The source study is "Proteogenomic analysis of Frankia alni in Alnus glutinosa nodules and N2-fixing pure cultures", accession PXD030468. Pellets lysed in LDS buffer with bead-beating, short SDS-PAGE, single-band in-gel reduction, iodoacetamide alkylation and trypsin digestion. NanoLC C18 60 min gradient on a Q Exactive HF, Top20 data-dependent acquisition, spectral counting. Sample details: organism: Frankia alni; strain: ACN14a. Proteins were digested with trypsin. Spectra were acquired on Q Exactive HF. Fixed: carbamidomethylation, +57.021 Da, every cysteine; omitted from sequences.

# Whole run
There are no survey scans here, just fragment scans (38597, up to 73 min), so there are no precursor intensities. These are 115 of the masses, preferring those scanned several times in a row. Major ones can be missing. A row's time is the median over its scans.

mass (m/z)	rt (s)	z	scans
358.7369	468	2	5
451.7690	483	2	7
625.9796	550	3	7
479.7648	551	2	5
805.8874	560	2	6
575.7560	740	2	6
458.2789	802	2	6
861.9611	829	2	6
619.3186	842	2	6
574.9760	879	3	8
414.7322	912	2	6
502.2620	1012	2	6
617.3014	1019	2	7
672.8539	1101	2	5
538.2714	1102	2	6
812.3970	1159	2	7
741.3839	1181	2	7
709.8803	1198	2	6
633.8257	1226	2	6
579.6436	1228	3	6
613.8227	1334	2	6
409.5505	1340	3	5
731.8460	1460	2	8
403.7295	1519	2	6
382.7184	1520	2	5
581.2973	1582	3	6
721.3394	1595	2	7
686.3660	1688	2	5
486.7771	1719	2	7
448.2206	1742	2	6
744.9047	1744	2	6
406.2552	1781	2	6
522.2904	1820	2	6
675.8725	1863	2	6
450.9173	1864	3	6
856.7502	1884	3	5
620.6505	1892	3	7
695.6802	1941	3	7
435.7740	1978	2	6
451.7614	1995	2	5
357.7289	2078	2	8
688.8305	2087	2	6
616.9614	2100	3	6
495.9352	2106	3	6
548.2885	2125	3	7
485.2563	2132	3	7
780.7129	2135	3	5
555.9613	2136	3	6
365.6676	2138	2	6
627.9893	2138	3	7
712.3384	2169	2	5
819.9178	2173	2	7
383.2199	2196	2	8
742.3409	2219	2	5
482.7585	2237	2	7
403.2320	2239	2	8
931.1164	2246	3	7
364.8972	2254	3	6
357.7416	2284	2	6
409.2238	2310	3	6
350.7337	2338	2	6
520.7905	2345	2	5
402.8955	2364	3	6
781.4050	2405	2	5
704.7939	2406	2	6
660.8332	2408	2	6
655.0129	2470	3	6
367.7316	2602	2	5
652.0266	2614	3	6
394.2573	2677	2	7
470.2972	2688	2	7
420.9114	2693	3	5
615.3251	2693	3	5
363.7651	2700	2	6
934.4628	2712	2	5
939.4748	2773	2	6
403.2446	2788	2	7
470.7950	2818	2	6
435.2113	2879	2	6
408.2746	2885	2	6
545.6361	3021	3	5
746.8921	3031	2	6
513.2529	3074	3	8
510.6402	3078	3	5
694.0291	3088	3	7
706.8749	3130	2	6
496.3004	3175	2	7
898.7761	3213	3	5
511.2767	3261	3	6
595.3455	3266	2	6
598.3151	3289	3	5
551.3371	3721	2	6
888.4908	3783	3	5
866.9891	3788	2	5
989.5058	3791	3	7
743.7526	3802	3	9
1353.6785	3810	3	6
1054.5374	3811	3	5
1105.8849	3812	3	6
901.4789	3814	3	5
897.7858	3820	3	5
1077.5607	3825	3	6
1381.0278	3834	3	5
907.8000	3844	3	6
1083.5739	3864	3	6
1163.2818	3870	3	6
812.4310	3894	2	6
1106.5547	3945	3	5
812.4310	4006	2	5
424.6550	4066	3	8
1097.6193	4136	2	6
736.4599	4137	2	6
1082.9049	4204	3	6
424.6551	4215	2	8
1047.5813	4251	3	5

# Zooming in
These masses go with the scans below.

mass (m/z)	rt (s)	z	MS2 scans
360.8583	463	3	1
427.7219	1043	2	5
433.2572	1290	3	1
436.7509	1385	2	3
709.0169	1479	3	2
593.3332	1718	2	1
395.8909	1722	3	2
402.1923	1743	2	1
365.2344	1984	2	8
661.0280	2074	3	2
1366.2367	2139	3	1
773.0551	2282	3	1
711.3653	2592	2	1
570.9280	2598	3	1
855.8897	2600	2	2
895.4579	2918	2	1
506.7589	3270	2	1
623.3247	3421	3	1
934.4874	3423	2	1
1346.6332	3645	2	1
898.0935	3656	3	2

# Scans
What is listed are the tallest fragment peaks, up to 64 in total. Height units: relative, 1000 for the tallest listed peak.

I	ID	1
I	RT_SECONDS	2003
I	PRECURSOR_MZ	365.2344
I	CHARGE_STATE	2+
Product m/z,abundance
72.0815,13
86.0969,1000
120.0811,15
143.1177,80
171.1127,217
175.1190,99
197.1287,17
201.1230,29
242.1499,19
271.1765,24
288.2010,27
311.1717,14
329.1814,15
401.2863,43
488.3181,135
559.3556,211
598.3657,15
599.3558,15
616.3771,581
Sequence: IGASLLR
Estimated confidence: 90%
Other possibilities: n/a
What each peak is: {"immonium L/I": 86.10, "y6": 616.38, "b2": 171.11, "y5": 559.36, "y4": 488.32, "y1": 175.12, "a2": 143.12, "y3": 401.29, "SL internal": 201.12, "y2": 288.20, "y2-NH3": 271.18, "b3": 242.15, "y6-NH3": 599.36, "b4": 329.18, "y6-H2O": 598.37, "b4-H2O": 311.17}

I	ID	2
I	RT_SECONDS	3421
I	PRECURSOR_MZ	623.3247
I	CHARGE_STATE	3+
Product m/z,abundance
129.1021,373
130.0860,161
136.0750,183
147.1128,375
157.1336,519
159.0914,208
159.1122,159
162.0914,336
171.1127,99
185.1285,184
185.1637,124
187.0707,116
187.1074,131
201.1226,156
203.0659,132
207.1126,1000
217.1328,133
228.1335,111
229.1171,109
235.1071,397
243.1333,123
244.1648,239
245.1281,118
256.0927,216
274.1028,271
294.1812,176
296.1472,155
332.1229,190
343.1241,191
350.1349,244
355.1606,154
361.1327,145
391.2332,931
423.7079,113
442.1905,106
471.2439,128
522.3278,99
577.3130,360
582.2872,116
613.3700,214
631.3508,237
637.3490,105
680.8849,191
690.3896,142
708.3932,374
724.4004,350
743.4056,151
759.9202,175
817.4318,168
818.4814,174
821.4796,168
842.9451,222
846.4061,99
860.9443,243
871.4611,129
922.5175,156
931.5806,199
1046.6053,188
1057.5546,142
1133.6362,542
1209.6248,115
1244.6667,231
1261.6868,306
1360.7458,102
Sequence: FSDASVQSDIKLWPFK
Estimated confidence: 99%
Other possibilities: n/a
What each peak is: {"a2": 207.11, "y3": 391.23, "y9": 1133.64, "b2": 235.11, "y1": 147.11, "y1-H2O": 129.10, "y4": 577.31, "y12++": 724.40, "y10": 1261.69, "SDA internal": 274.10, "b3": 350.13, "y15++": 860.94, "y10++": 631.35, "y10-NH3": 1244.67, "SDA-H2O internal": 256.09, "immonium W": 159.09, "y7": 931.58, "y11++": 680.88, "b3-H2O": 332.12, "y8": 1046.61, "y2": 294.18, "y13++": 759.92, "y14++": 817.43, "y1-NH3": 130.09, "SV-CO internal": 159.11, "DI-CO internal": 201.12, "SDAS internal": 361.13, "y5": 690.39, "PF-CO internal": 217.13, "SD internal": 203.07, "SV internal": 187.11, "PF internal": 245.13, "DA internal": 187.07, "VQ internal": 228.13, "DI internal": 229.12}
Further peaks fit a co-eluting peptide: ALPAGHLDATTLADYLVK/3 at m/z 623.68, with b2 185.13, y4 522.33, y6 708.39, y7 821.48, y8 922.52

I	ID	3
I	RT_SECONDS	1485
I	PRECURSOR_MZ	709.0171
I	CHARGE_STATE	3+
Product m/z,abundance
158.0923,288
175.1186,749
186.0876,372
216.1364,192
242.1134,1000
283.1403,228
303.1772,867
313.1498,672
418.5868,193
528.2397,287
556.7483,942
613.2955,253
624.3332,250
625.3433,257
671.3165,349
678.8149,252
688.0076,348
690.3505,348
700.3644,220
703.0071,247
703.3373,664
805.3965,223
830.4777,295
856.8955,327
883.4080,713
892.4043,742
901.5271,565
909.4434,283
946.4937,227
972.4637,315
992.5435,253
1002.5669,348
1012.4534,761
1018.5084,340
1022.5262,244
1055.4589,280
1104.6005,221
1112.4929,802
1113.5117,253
Sequence: INGKQEVMIGYSDSGKDAGR
Estimated confidence: 90%
Other possibilities: n/a
What each peak is: {"y11++": 556.75, "y3": 303.18, "y11": 1112.49, "y1": 175.12, "y9": 892.40, "parent-NH3+++": 703.34, "y19+++": 671.32, "y7": 690.35, "y16++": 856.90, "y1-NH3": 158.09, "y10++": 528.24, "y10": 1055.46, "y12++": 613.30, "y13++": 678.81, "parent-H2O+++": 703.01}

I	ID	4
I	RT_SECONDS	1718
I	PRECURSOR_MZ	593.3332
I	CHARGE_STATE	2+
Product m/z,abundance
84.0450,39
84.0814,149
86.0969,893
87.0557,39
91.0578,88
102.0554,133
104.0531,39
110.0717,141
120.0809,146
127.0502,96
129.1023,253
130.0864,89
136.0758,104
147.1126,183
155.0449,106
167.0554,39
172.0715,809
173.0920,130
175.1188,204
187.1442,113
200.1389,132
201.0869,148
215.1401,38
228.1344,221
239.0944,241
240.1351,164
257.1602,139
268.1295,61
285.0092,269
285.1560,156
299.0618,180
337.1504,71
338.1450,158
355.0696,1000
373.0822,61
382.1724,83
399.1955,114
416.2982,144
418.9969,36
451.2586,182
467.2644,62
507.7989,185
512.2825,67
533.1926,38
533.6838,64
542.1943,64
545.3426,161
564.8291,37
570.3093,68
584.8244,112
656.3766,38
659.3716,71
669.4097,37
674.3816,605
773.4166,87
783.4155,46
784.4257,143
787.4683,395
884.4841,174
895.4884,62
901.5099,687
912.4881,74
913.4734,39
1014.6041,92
Sequence: GNINIEELRK
Estimated confidence: 99%
Other possibilities: n/a
What each peak is: {"immonium L/I": 86.10, "b2": 172.07, "y7": 901.51, "y5": 674.38, "y6": 787.47, "y1-H2O": 129.10, "NI internal": 228.13, "y8++": 507.80, "y1": 147.11, "y7++": 451.26, "y7-NH3": 884.48, "y4": 545.34, "b3": 285.16, "immonium K-NH3": 84.08, "y3": 416.30, "a3": 257.16, "immonium E": 102.06, "NI-CO internal": 200.14, "b4": 399.20, "parent-NH3++": 584.82, "b2-NH3": 155.04, "y1-NH3": 130.09, "b4-NH3": 382.17, "b5": 512.28, "b3-NH3": 268.13, "immonium N": 87.06, "immonium E-H2O": 84.05, "y5-H2O": 656.38}

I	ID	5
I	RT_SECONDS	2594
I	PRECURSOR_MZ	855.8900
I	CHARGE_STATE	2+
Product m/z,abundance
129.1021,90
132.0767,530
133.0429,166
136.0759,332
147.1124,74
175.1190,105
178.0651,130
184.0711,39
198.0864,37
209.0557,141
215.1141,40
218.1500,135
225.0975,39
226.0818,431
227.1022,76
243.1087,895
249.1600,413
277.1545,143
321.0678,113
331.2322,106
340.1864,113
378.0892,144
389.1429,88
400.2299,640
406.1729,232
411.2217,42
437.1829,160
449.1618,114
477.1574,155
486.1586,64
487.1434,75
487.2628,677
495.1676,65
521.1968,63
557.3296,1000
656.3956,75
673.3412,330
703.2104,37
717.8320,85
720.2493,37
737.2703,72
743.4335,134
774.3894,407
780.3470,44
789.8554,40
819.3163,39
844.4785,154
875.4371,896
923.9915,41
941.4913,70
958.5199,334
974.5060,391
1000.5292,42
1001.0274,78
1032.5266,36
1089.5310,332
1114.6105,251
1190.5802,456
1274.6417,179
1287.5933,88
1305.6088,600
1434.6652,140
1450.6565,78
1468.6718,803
Sequence: NQYDTDVTTWSPAGR
Estimated confidence: 99%
Other possibilities: n/a
What each peak is: {"y8": 875.44, "b2": 243.11, "y13": 1468.67, "y5": 487.26, "y4": 400.23, "y12": 1305.61, "y11": 1190.58, "b2-NH3": 226.08, "y7": 774.39, "y9": 974.51, "immonium Y": 136.08, "y10": 1089.53, "y6": 673.34, "b3": 406.17, "y1": 175.12, "b3-NH3": 389.14, "y12-H2O": 1287.59, "y13-H2O": 1450.66, "b6": 737.27, "b4": 521.20, "a2": 215.11, "y14-H2O++": 789.86, "b2-H2O": 225.10, "b7-NH3": 819.32, "b6-NH3": 720.25}

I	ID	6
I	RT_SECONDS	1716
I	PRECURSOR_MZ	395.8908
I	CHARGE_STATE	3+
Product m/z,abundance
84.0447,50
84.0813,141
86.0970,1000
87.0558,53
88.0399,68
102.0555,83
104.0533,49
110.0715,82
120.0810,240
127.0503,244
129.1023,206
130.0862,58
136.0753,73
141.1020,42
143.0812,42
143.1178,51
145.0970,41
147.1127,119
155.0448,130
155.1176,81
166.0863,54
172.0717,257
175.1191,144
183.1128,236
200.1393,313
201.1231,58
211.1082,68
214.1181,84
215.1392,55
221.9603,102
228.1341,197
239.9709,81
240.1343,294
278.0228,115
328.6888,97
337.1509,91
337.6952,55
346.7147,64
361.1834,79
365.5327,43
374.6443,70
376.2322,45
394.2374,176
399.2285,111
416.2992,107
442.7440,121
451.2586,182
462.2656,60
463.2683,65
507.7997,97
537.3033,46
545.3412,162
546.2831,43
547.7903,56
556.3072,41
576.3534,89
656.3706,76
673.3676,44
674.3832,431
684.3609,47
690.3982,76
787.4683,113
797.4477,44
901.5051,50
Same neutral mass as scan 4, at another charge and at about the same time. Shared peaks include that scan's y1, y3, y4, y5, y6, y7, y7++ and y8++.
Sequence: GNINIEELRK
Estimated confidence: 99%
Other possibilities: n/a
What each peak is: {"immonium L/I": 86.10, "y5": 674.38, "y3-NH3++": 200.14, "b2": 172.07, "y1-H2O": 129.10, "NI internal": 228.13, "y7++": 451.26, "y6++": 394.24, "y4": 545.34, "immonium K-NH3": 84.08, "b2-NH3": 155.04, "y7-NH3++": 442.74, "y1": 147.11, "y6": 787.47, "y3": 416.30, "y8++": 507.80, "y5-H2O++": 328.69, "immonium E": 102.06, "y5-H2O": 656.37, "y1-NH3": 130.09, "y5++": 337.70, "immonium N": 87.06, "y7": 901.51, "immonium E-H2O": 84.04, "y9-NH3++": 556.31}

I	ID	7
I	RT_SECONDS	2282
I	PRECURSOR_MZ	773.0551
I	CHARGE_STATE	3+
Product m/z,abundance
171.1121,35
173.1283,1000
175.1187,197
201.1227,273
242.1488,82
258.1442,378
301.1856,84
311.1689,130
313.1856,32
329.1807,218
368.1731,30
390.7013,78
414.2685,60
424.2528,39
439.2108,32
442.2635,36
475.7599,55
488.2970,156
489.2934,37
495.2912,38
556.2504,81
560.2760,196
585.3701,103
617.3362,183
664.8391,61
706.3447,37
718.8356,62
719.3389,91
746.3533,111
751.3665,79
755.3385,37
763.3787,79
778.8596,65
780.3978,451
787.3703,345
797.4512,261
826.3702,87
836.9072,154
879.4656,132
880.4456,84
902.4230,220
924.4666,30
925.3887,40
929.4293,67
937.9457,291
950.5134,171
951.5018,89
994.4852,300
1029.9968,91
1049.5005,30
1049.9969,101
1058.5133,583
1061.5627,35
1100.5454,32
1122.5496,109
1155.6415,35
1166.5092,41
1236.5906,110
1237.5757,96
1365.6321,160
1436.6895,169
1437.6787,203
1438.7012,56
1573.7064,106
Sequence: SLGALAMVH(ox)AENGDAVFEGQKR at M+1
Estimated confidence: 85%
Other possibilities: n/a
What each peak is: {"a2": 173.13, "y20++": 1058.51, "b3": 258.14, "y14++": 787.37, "y18++": 994.49, "y17++": 937.95, "b2": 201.12, "y16++": 902.42, "b4": 329.18, "y1": 175.12, "y5": 617.34, "y4": 488.30, "y15++": 836.91, "b4-H2O": 311.17, "y20-NH3++": 1050.00, "y19++": 1030.00, "a4": 301.19, "LGA internal": 242.15, "y17-NH3++": 929.43, "y14-NH3++": 778.86, "a5": 414.27, "b5-H2O": 424.25, "b6-H2O": 495.29, "b5": 442.26, "LG internal": 171.11, "GALA internal": 313.19, "y20-H2O++": 1049.50}

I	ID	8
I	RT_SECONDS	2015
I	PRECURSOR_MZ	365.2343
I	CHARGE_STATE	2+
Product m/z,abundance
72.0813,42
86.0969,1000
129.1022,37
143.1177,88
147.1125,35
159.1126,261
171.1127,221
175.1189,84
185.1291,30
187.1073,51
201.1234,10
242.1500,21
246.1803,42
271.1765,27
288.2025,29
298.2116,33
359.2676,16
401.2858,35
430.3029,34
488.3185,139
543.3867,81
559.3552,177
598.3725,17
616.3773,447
The same precursor as scan 1 and at about the same time. Shared peaks include scan 1's b2, b3, y1, y2, y3, y4, y5 and y6.
Sequence: IGASLLR
Estimated confidence: 90%
Other possibilities: n/a
What each peak is: {"immonium L/I": 86.10, "y6": 616.38, "b2": 171.11, "y5": 559.36, "y4": 488.32, "a2": 143.12, "y1": 175.12, "y3": 401.29, "y2": 288.20, "y2-NH3": 271.18, "b3": 242.15, "y6-H2O": 598.37, "SL internal": 201.12}

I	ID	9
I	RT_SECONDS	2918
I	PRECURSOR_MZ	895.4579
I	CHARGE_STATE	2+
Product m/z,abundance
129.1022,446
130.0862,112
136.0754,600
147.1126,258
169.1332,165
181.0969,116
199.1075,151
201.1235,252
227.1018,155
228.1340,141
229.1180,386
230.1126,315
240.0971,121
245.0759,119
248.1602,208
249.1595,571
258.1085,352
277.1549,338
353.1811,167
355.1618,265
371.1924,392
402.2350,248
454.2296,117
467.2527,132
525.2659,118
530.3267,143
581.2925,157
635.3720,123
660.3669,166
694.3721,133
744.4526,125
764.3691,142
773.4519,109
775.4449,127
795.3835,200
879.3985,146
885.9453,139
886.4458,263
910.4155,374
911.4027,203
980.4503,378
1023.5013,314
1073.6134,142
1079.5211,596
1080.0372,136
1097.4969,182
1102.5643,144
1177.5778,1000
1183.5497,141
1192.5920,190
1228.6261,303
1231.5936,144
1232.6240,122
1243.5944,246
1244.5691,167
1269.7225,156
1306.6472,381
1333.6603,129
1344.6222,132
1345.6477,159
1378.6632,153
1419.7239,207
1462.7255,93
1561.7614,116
Sequence: unidentified

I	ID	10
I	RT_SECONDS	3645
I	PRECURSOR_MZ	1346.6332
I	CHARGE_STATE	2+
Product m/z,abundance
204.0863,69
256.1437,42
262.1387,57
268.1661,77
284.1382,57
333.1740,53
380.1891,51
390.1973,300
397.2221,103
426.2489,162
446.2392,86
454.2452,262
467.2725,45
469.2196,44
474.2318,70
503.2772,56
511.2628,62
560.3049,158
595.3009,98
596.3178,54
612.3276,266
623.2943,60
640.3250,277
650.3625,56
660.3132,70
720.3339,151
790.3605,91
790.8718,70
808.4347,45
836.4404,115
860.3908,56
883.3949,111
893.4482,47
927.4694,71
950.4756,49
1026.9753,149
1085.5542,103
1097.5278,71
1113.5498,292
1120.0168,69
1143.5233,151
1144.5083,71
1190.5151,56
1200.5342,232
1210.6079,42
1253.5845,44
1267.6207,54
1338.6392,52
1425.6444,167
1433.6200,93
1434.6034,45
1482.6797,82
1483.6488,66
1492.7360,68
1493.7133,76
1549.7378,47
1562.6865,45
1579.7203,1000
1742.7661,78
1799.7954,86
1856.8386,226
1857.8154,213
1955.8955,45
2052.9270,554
Sequence: WPVGWPIGGYPGPQGPYYCGIGADK
Estimated confidence: 99%
Other possibilities: n/a
What each peak is: {"y15": 1579.72, "y4": 390.20, "b10": 1113.55, "GWPI internal": 454.25, "y11": 1200.53, "y18": 1856.84, "y13": 1425.64, "y6": 560.30, "y10": 1143.52, "y7": 720.33, "b7": 836.44, "y8": 883.39, "a10": 1085.55, "WPI internal": 397.22, "y15++": 790.36, "y17": 1799.80, "y14": 1482.68, "y16": 1742.77, "PIG internal": 268.17, "b14": 1492.74, "y2": 262.14, "b2": 284.14, "PVGWPI internal": 650.36, "y5": 503.28, "b12": 1267.62, "y3": 333.17, "PGPQ internal": 380.19, "b9": 950.48, "b15": 1549.74, "b18-NH3": 1955.90, "y15-NH3": 1562.69, "y24++": 1253.58, "a2": 256.14, "b11": 1210.61}

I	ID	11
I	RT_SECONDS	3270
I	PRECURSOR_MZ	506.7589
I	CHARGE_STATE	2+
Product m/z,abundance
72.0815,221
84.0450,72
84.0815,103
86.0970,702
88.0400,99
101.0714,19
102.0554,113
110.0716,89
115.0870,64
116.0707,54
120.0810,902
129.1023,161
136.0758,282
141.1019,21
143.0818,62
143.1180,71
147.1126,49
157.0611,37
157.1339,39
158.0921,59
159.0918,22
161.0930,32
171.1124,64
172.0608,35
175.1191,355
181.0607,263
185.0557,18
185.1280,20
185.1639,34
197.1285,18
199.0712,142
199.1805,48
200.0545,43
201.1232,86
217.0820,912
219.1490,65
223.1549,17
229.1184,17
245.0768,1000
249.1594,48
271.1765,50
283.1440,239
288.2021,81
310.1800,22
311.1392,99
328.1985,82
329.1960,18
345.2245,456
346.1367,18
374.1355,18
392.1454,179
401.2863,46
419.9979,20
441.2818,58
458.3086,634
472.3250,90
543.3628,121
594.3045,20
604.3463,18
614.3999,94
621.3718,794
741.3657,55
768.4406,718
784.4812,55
Sequence: DEFYIGLR
Estimated confidence: 99%
Other possibilities: n/a
What each peak is: {"b2": 245.08, "a2": 217.08, "immonium F": 120.08, "y5": 621.37, "y6": 768.44, "immonium L/I": 86.10, "y4": 458.31, "y3": 345.22, "y1": 175.12, "immonium Y": 136.08, "FY-CO internal": 283.14, "b3": 392.15, "immonium E": 102.06, "a1": 88.04, "FY internal": 311.14, "y3-NH3": 328.20, "y2": 288.20, "immonium E-H2O": 84.05, "IG-CO internal": 143.12, "IG internal": 171.11, "y1-NH3": 158.09, "y4-NH3": 441.28, "y2-NH3": 271.18, "y5-NH3": 604.35, "b3-H2O": 374.14}

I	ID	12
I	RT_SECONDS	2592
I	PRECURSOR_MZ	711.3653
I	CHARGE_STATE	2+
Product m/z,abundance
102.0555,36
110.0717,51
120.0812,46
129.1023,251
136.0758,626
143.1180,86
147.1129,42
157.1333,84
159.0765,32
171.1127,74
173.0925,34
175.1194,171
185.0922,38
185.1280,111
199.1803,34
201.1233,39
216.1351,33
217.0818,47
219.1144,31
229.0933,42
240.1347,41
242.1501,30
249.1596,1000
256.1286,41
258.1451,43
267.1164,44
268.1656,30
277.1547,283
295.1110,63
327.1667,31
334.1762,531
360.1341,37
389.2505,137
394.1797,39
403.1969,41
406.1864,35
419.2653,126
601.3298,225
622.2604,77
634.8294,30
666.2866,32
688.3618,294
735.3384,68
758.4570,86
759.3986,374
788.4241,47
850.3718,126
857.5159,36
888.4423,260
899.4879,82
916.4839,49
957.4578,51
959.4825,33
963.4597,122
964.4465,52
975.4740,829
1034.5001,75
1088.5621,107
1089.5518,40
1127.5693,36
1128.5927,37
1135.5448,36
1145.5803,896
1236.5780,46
Sequence: YIGLSEASPDTIR
Estimated confidence: 99%
Other possibilities: n/a
What each peak is: {"a2": 249.16, "y11": 1145.58, "y9": 975.47, "immonium Y": 136.08, "b3": 334.18, "y7": 759.40, "y6": 688.36, "b2": 277.15, "y8": 888.44, "y5": 601.33, "y1": 175.12, "y3": 389.25, "y10": 1088.56, "IG-CO internal": 143.12, "IG internal": 171.11, "y9-H2O": 957.46, "SE internal": 217.08, "GLS internal": 258.15, "GLS-H2O internal": 240.13, "ASP internal": 256.13, "LS internal": 201.12, "SP internal": 185.09, "immonium E": 102.06, "y11-H2O": 1127.57, "AS internal": 159.08}

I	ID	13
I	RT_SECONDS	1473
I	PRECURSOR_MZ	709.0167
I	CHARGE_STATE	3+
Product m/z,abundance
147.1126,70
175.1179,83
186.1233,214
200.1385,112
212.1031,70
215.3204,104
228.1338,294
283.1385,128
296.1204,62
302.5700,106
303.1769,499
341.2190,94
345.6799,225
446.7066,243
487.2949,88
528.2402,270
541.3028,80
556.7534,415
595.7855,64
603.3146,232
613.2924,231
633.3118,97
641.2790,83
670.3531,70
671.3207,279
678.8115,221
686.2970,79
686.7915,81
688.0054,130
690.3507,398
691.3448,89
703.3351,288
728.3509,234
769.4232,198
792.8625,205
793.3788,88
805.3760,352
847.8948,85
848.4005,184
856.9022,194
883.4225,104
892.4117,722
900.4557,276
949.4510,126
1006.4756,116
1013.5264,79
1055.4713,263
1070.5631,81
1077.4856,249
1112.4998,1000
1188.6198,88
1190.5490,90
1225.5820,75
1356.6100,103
Same precursor as scan 3 and at about the same time. Recurring here: that scan's y10, y10++, y11, y11++, y12++, y13++, y16++ and y19+++.
Sequence: INGKQEVMIGYSDSGKDAGR
Estimated confidence: 99%
Other possibilities: n/a
What each peak is: {"y11": 1112.50, "y9": 892.41, "y3": 303.18, "y11++": 556.75, "y7": 690.35, "y8": 805.38, "b2": 228.13, "parent-NH3+++": 703.34, "y19+++": 671.32, "b8": 900.46, "y10++": 528.24, "y10": 1055.47, "y9++": 446.71, "y14++": 728.35, "y6": 603.31, "y12++": 613.29, "y7++": 345.68, "y13++": 678.81, "GK internal": 186.12, "y15++": 792.86, "b7": 769.42, "y16++": 856.90, "y16-NH3++": 848.40, "y18++": 949.45, "y19++": 1006.48, "a2": 200.14, "b8-NH3": 883.42, "y13": 1356.61, "y16-H2O++": 847.89, "y1": 175.12, "b10": 1070.56, "b5": 541.30, "b9": 1013.53, "y12": 1225.58, "b6": 670.35}

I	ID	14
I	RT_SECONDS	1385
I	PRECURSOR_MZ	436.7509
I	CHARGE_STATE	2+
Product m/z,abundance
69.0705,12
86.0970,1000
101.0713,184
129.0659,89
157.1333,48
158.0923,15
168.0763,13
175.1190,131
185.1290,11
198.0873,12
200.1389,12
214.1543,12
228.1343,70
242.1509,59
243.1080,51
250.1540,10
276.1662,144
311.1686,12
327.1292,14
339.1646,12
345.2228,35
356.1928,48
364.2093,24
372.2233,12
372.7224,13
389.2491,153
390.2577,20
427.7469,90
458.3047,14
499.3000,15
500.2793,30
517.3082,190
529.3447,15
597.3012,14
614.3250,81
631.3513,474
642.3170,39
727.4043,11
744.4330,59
Sequence: GAINQLTR
Estimated confidence: 95%
Other possibilities: n/a
What each peak is: {"immonium L/I": 86.10, "y5": 631.35, "y4": 517.31, "a2": 101.07, "y3": 389.25, "y2": 276.17, "y1": 175.12, "parent-H2O++": 427.75, "b2": 129.07, "y5-NH3": 614.33, "IN internal": 228.13, "b3": 242.15, "y6": 744.43, "NQ internal": 243.11, "AI-CO internal": 157.13, "b4": 356.19, "y4-NH3": 500.28, "y6-NH3++": 364.21, "y1-NH3": 158.09, "y4-H2O": 499.30, "y6++": 372.72, "IN-CO internal": 200.14, "y3-NH3": 372.22, "b4-NH3": 339.16, "a3": 214.15, "y6-NH3": 727.40, "AI internal": 185.13, "y4-H2O++": 250.15}

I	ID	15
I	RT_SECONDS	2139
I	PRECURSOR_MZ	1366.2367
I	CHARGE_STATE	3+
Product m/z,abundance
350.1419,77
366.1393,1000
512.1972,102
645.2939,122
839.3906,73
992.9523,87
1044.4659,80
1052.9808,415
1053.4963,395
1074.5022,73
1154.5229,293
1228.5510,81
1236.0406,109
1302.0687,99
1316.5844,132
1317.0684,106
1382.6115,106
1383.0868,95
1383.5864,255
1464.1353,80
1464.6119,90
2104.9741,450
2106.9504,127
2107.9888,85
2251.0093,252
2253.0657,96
Sequence: no confident match

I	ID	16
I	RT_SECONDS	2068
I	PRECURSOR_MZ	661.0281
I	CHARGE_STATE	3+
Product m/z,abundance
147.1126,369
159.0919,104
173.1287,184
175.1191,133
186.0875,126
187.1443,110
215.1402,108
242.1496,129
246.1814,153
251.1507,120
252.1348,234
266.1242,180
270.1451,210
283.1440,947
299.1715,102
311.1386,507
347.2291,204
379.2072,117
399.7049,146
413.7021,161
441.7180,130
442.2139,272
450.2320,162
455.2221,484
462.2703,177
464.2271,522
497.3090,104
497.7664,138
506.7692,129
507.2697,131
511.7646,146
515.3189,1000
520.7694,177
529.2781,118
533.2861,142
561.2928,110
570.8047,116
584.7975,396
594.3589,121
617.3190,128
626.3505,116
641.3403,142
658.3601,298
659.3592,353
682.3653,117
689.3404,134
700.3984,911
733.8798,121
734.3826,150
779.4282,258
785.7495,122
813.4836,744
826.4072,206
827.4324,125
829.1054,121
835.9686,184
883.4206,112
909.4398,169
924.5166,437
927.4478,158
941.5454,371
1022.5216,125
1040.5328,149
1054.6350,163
Sequence: YFLHQHTIQLGQPATVK
Estimated confidence: 99%
Other possibilities: n/a
What each peak is: {"y5": 515.32, "a2": 283.14, "y7": 700.40, "y8": 813.48, "b7++": 464.23, "b2": 311.14, "b7-H2O++": 455.22, "y9-NH3": 924.52, "b9++": 584.80, "y9": 941.55, "y1": 147.11, "y14++": 779.43, "PAT-H2O internal": 252.13, "PAT internal": 270.15, "b6": 826.41, "y3": 347.23, "y15++": 835.97, "HQ internal": 266.12, "b8++": 520.77, "y9-H2O++": 462.27, "b7-H2O": 909.44, "y10": 1054.64, "b6++": 413.70, "b7": 927.45, "y2": 246.18, "b12++ isotope": 734.38, "b8": 1040.53, "b8-H2O++": 511.76, "b10++": 641.34, "b5": 689.34, "IQ internal": 242.15, "GQ internal": 186.09, "b8-H2O": 1022.52, "b12++": 733.88, "LH internal": 251.15, "LHQ internal": 379.21, "y6-NH3": 626.35, "TI-CO internal": 187.14, "TI internal": 215.14, "y5-H2O": 497.31, "QLG internal": 299.17}

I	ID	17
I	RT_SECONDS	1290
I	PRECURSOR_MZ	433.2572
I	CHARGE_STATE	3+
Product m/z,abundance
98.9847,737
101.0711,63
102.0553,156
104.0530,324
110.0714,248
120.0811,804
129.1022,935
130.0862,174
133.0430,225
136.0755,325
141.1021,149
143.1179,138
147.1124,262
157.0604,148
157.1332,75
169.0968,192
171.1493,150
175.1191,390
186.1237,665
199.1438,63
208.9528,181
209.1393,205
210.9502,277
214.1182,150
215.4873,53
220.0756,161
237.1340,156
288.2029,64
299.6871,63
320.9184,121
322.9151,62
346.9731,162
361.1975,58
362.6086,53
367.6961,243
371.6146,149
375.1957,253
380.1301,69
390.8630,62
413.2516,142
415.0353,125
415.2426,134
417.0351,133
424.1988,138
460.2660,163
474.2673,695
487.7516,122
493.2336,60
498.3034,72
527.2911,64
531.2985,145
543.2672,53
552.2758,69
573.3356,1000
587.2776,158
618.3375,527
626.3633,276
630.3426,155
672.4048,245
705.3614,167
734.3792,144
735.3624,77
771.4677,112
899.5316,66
Sequence: NVGKQVVVVARE
Estimated confidence: 99%
Other possibilities: n/a
What each peak is: {"y5": 573.34, "y4": 474.27, "a2": 186.12, "b6": 626.36, "y3": 375.20, "y6": 672.40, "immonium E": 102.06, "b2": 214.12, "VGKQ internal": 413.25, "y7": 771.47, "y8": 899.53, "b5": 527.29, "immonium Q": 101.07}

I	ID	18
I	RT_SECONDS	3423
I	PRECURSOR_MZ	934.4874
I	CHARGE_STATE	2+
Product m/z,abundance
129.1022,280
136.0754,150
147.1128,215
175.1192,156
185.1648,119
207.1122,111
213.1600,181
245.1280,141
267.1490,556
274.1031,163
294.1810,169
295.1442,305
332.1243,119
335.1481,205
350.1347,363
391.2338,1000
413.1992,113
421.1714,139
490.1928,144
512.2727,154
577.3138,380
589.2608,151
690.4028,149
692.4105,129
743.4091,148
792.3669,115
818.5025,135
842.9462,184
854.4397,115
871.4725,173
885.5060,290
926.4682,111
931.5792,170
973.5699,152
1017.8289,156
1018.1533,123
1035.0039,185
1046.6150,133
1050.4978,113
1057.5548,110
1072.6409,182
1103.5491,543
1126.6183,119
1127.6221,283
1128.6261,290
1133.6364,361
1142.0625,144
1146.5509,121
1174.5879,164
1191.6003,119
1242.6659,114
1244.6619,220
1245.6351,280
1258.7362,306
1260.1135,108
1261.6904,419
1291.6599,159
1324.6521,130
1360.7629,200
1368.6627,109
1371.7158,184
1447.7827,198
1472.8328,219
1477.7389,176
The same neutral mass as scan 2, in a different charge state and at about the same time. The peaks in common include scan 2's y2, y3, y4, y5, y7, y8, y9 and y10.
Sequence: FSDASVQSDIKLWPFK
Estimated confidence: 99%
Other possibilities: n/a
What each peak is: {"y3": 391.23, "y10": 1261.69, "y4": 577.31, "b3": 350.13, "y9": 1133.64, "y1-H2O": 129.10, "y10-NH3": 1244.66, "y1": 147.11, "y11": 1360.76, "y12": 1447.78, "b13": 1477.74, "y7": 931.58, "y2": 294.18, "SDA internal": 274.10, "b12": 1291.66, "b6-H2O": 589.26, "y5": 690.40, "b5-H2O": 490.19, "b4": 421.17, "y6": 818.50, "y8": 1046.62, "b3-H2O": 332.12, "a2": 207.11}
Further peaks fit a co-eluting peptide: VPTVDVSVVDLTVRLEK/2 at m/z 935.04, with b5 512.27, y8 973.57, y9 1072.64, y11 1258.74, y13 1472.83

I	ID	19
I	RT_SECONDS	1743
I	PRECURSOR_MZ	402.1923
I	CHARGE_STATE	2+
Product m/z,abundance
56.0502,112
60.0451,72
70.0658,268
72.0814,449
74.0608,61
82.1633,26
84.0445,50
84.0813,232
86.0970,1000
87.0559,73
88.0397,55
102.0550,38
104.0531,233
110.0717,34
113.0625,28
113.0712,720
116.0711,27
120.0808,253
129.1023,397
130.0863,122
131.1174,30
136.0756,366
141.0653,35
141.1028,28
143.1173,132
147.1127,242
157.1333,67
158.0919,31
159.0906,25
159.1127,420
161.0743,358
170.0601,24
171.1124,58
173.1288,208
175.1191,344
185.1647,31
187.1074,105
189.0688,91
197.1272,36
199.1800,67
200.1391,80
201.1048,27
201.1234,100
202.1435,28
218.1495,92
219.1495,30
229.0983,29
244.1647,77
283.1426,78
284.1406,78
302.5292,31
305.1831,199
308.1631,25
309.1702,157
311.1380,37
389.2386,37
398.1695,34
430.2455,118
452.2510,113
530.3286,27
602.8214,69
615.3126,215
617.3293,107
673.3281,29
Sequence: GMYFSAK
Estimated confidence: 98%
Other possibilities: n/a
What each peak is: {"y1-H2O": 129.10, "immonium Y": 136.08, "a2": 161.07, "immonium F": 120.08, "y1": 147.11, "immonium M": 104.05, "immonium K-NH3": 84.08, "y5": 615.31, "y3": 305.18, "y1-NH3": 130.09, "y4": 452.25, "y2-NH3": 201.12, "y2": 218.15, "b2": 189.07, "y2-H2O": 200.14, "immonium S": 60.05, "YFS internal": 398.17, "y5++": 308.16}

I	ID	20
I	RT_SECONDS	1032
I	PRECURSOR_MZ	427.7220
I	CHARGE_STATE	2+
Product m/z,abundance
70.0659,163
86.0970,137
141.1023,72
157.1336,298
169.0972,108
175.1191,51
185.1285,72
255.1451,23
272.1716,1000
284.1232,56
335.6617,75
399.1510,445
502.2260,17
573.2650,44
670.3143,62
Sequence: ALPADDPR
Estimated confidence: 99%
Other possibilities: n/a
What each peak is: {"y2": 272.17, "PADD internal": 399.15, "a2": 157.13, "immonium P": 70.07, "immonium L/I": 86.10, "PA internal": 169.10, "y6++": 335.66, "PA-CO internal": 141.10, "b2": 185.13, "y6": 670.31, "PAD internal": 284.12, "y1": 175.12, "y5": 573.27, "y2-NH3": 255.15, "y4": 502.23}

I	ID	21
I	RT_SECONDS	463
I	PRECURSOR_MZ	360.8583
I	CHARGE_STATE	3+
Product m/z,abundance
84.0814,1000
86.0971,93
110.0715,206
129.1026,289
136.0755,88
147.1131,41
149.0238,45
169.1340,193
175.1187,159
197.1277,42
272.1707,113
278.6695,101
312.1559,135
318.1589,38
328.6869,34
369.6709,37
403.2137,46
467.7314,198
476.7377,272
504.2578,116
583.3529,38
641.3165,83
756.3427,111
Sequence: KPVDHTMPR
Estimated confidence: 99%
Other possibilities: n/a
What each peak is: {"immonium K-NH3": 84.08, "y8++": 476.74, "immonium H": 110.07, "y8-H2O++": 467.73, "PV-CO internal": 169.13, "y1": 175.12, "y5-H2O++": 312.16, "y4": 504.26, "y2": 272.17, "y6": 756.34, "y5": 641.32, "y3": 403.21, "PV internal": 197.13, "y8+++": 318.16, "y6-H2O++": 369.67}

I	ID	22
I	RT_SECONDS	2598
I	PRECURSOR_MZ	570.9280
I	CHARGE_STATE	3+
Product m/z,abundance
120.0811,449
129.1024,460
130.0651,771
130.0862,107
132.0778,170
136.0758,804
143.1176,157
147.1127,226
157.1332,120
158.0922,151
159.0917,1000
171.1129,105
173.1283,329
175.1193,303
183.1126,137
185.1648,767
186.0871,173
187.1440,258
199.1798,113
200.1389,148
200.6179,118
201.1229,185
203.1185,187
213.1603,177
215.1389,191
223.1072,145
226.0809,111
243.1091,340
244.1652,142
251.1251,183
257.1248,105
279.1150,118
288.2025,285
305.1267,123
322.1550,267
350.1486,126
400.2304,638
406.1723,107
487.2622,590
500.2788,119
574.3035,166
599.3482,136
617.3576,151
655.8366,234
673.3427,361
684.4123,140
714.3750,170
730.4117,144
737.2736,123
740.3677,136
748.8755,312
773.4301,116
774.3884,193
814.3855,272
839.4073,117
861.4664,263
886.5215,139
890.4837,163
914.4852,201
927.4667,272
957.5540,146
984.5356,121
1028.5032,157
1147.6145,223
The same neutral mass as scan 5, in a different charge state and at about the same time. Shared peaks include scan 5's b2, b3, b6, y1, y4, y5, y6 and y7.
Sequence: NQYDTDVTTWSPAGR
Estimated confidence: 99%
Other possibilities: n/a
What each peak is: {"immonium W": 159.09, "immonium Y": 136.08, "y4": 400.23, "y5": 487.26, "y6": 673.34, "b2": 243.11, "y1": 175.12, "y7": 774.39, "y1-NH3": 158.09, "b6": 737.27, "y4++": 200.62, "b2-NH3": 226.08, "b3": 406.17}

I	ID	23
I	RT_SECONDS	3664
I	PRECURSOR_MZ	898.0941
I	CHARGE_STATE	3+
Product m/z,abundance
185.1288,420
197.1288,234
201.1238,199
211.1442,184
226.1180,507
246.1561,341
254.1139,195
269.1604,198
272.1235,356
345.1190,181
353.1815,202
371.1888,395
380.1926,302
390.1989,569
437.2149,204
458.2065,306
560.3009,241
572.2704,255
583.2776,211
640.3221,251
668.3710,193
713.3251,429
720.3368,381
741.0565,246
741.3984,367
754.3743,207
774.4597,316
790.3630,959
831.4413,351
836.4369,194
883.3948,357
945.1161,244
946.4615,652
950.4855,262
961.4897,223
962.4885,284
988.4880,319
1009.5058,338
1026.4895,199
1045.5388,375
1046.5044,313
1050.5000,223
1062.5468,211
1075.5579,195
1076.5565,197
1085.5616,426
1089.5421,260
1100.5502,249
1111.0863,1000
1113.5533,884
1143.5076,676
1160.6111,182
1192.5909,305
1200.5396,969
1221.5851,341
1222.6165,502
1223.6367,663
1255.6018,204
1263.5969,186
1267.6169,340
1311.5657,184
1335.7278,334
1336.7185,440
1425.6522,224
Same neutral mass as scan 10, in a different charge state and at about the same time. Recurring here: that scan's y4, y6, y7, y8, y10, y11, y13 and y15++.
Sequence: WPVGWPIGGYPGPQGPYYCGIGADK
Estimated confidence: 90%
Other possibilities: n/a
What each peak is: {"y11": 1200.54, "y15++": 790.36, "b10": 1113.55, "y10": 1143.51, "y4": 390.20, "y13++": 713.33, "a10": 1085.56, "y7": 720.34, "y8": 883.39, "b12": 1267.62, "b11-H2O": 1192.59, "PGPQ internal": 380.19, "b9": 950.49, "y10++": 572.27, "y6": 560.30, "y13": 1425.65, "PGPQG internal": 437.21, "b7": 836.44, "y12-NH3": 1311.57}

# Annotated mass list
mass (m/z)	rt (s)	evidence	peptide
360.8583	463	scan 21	KPVDHTMPR
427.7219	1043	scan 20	ALPADDPR
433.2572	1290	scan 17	NVGKQVVVVARE
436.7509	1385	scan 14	GAINQLTR
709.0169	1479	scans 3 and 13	INGKQEVMIGYSDSGKDAGR
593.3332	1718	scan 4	GNINIEELRK
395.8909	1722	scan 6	GNINIEELRK
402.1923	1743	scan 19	GMYFSAK
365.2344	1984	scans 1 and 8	IGASLLR
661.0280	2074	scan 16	YFLHQHTIQLGQPATVK
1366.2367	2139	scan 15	unknown
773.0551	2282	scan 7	SLGALAMVH(ox)AENGDAVFEGQKR at M+1
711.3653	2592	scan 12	YIGLSEASPDTIR
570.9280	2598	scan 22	NQYDTDVTTWSPAGR
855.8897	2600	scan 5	NQYDTDVTTWSPAGR
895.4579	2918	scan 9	unknown
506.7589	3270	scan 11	DEFYIGLR
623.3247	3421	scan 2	FSDASVQSDIKLWPFK
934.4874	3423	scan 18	FSDASVQSDIKLWPFK
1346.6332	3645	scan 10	WPVGWPIGGYPGPQGPYYCGIGADK
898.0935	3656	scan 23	WPVGWPIGGYPGPQGPYYCGIGADK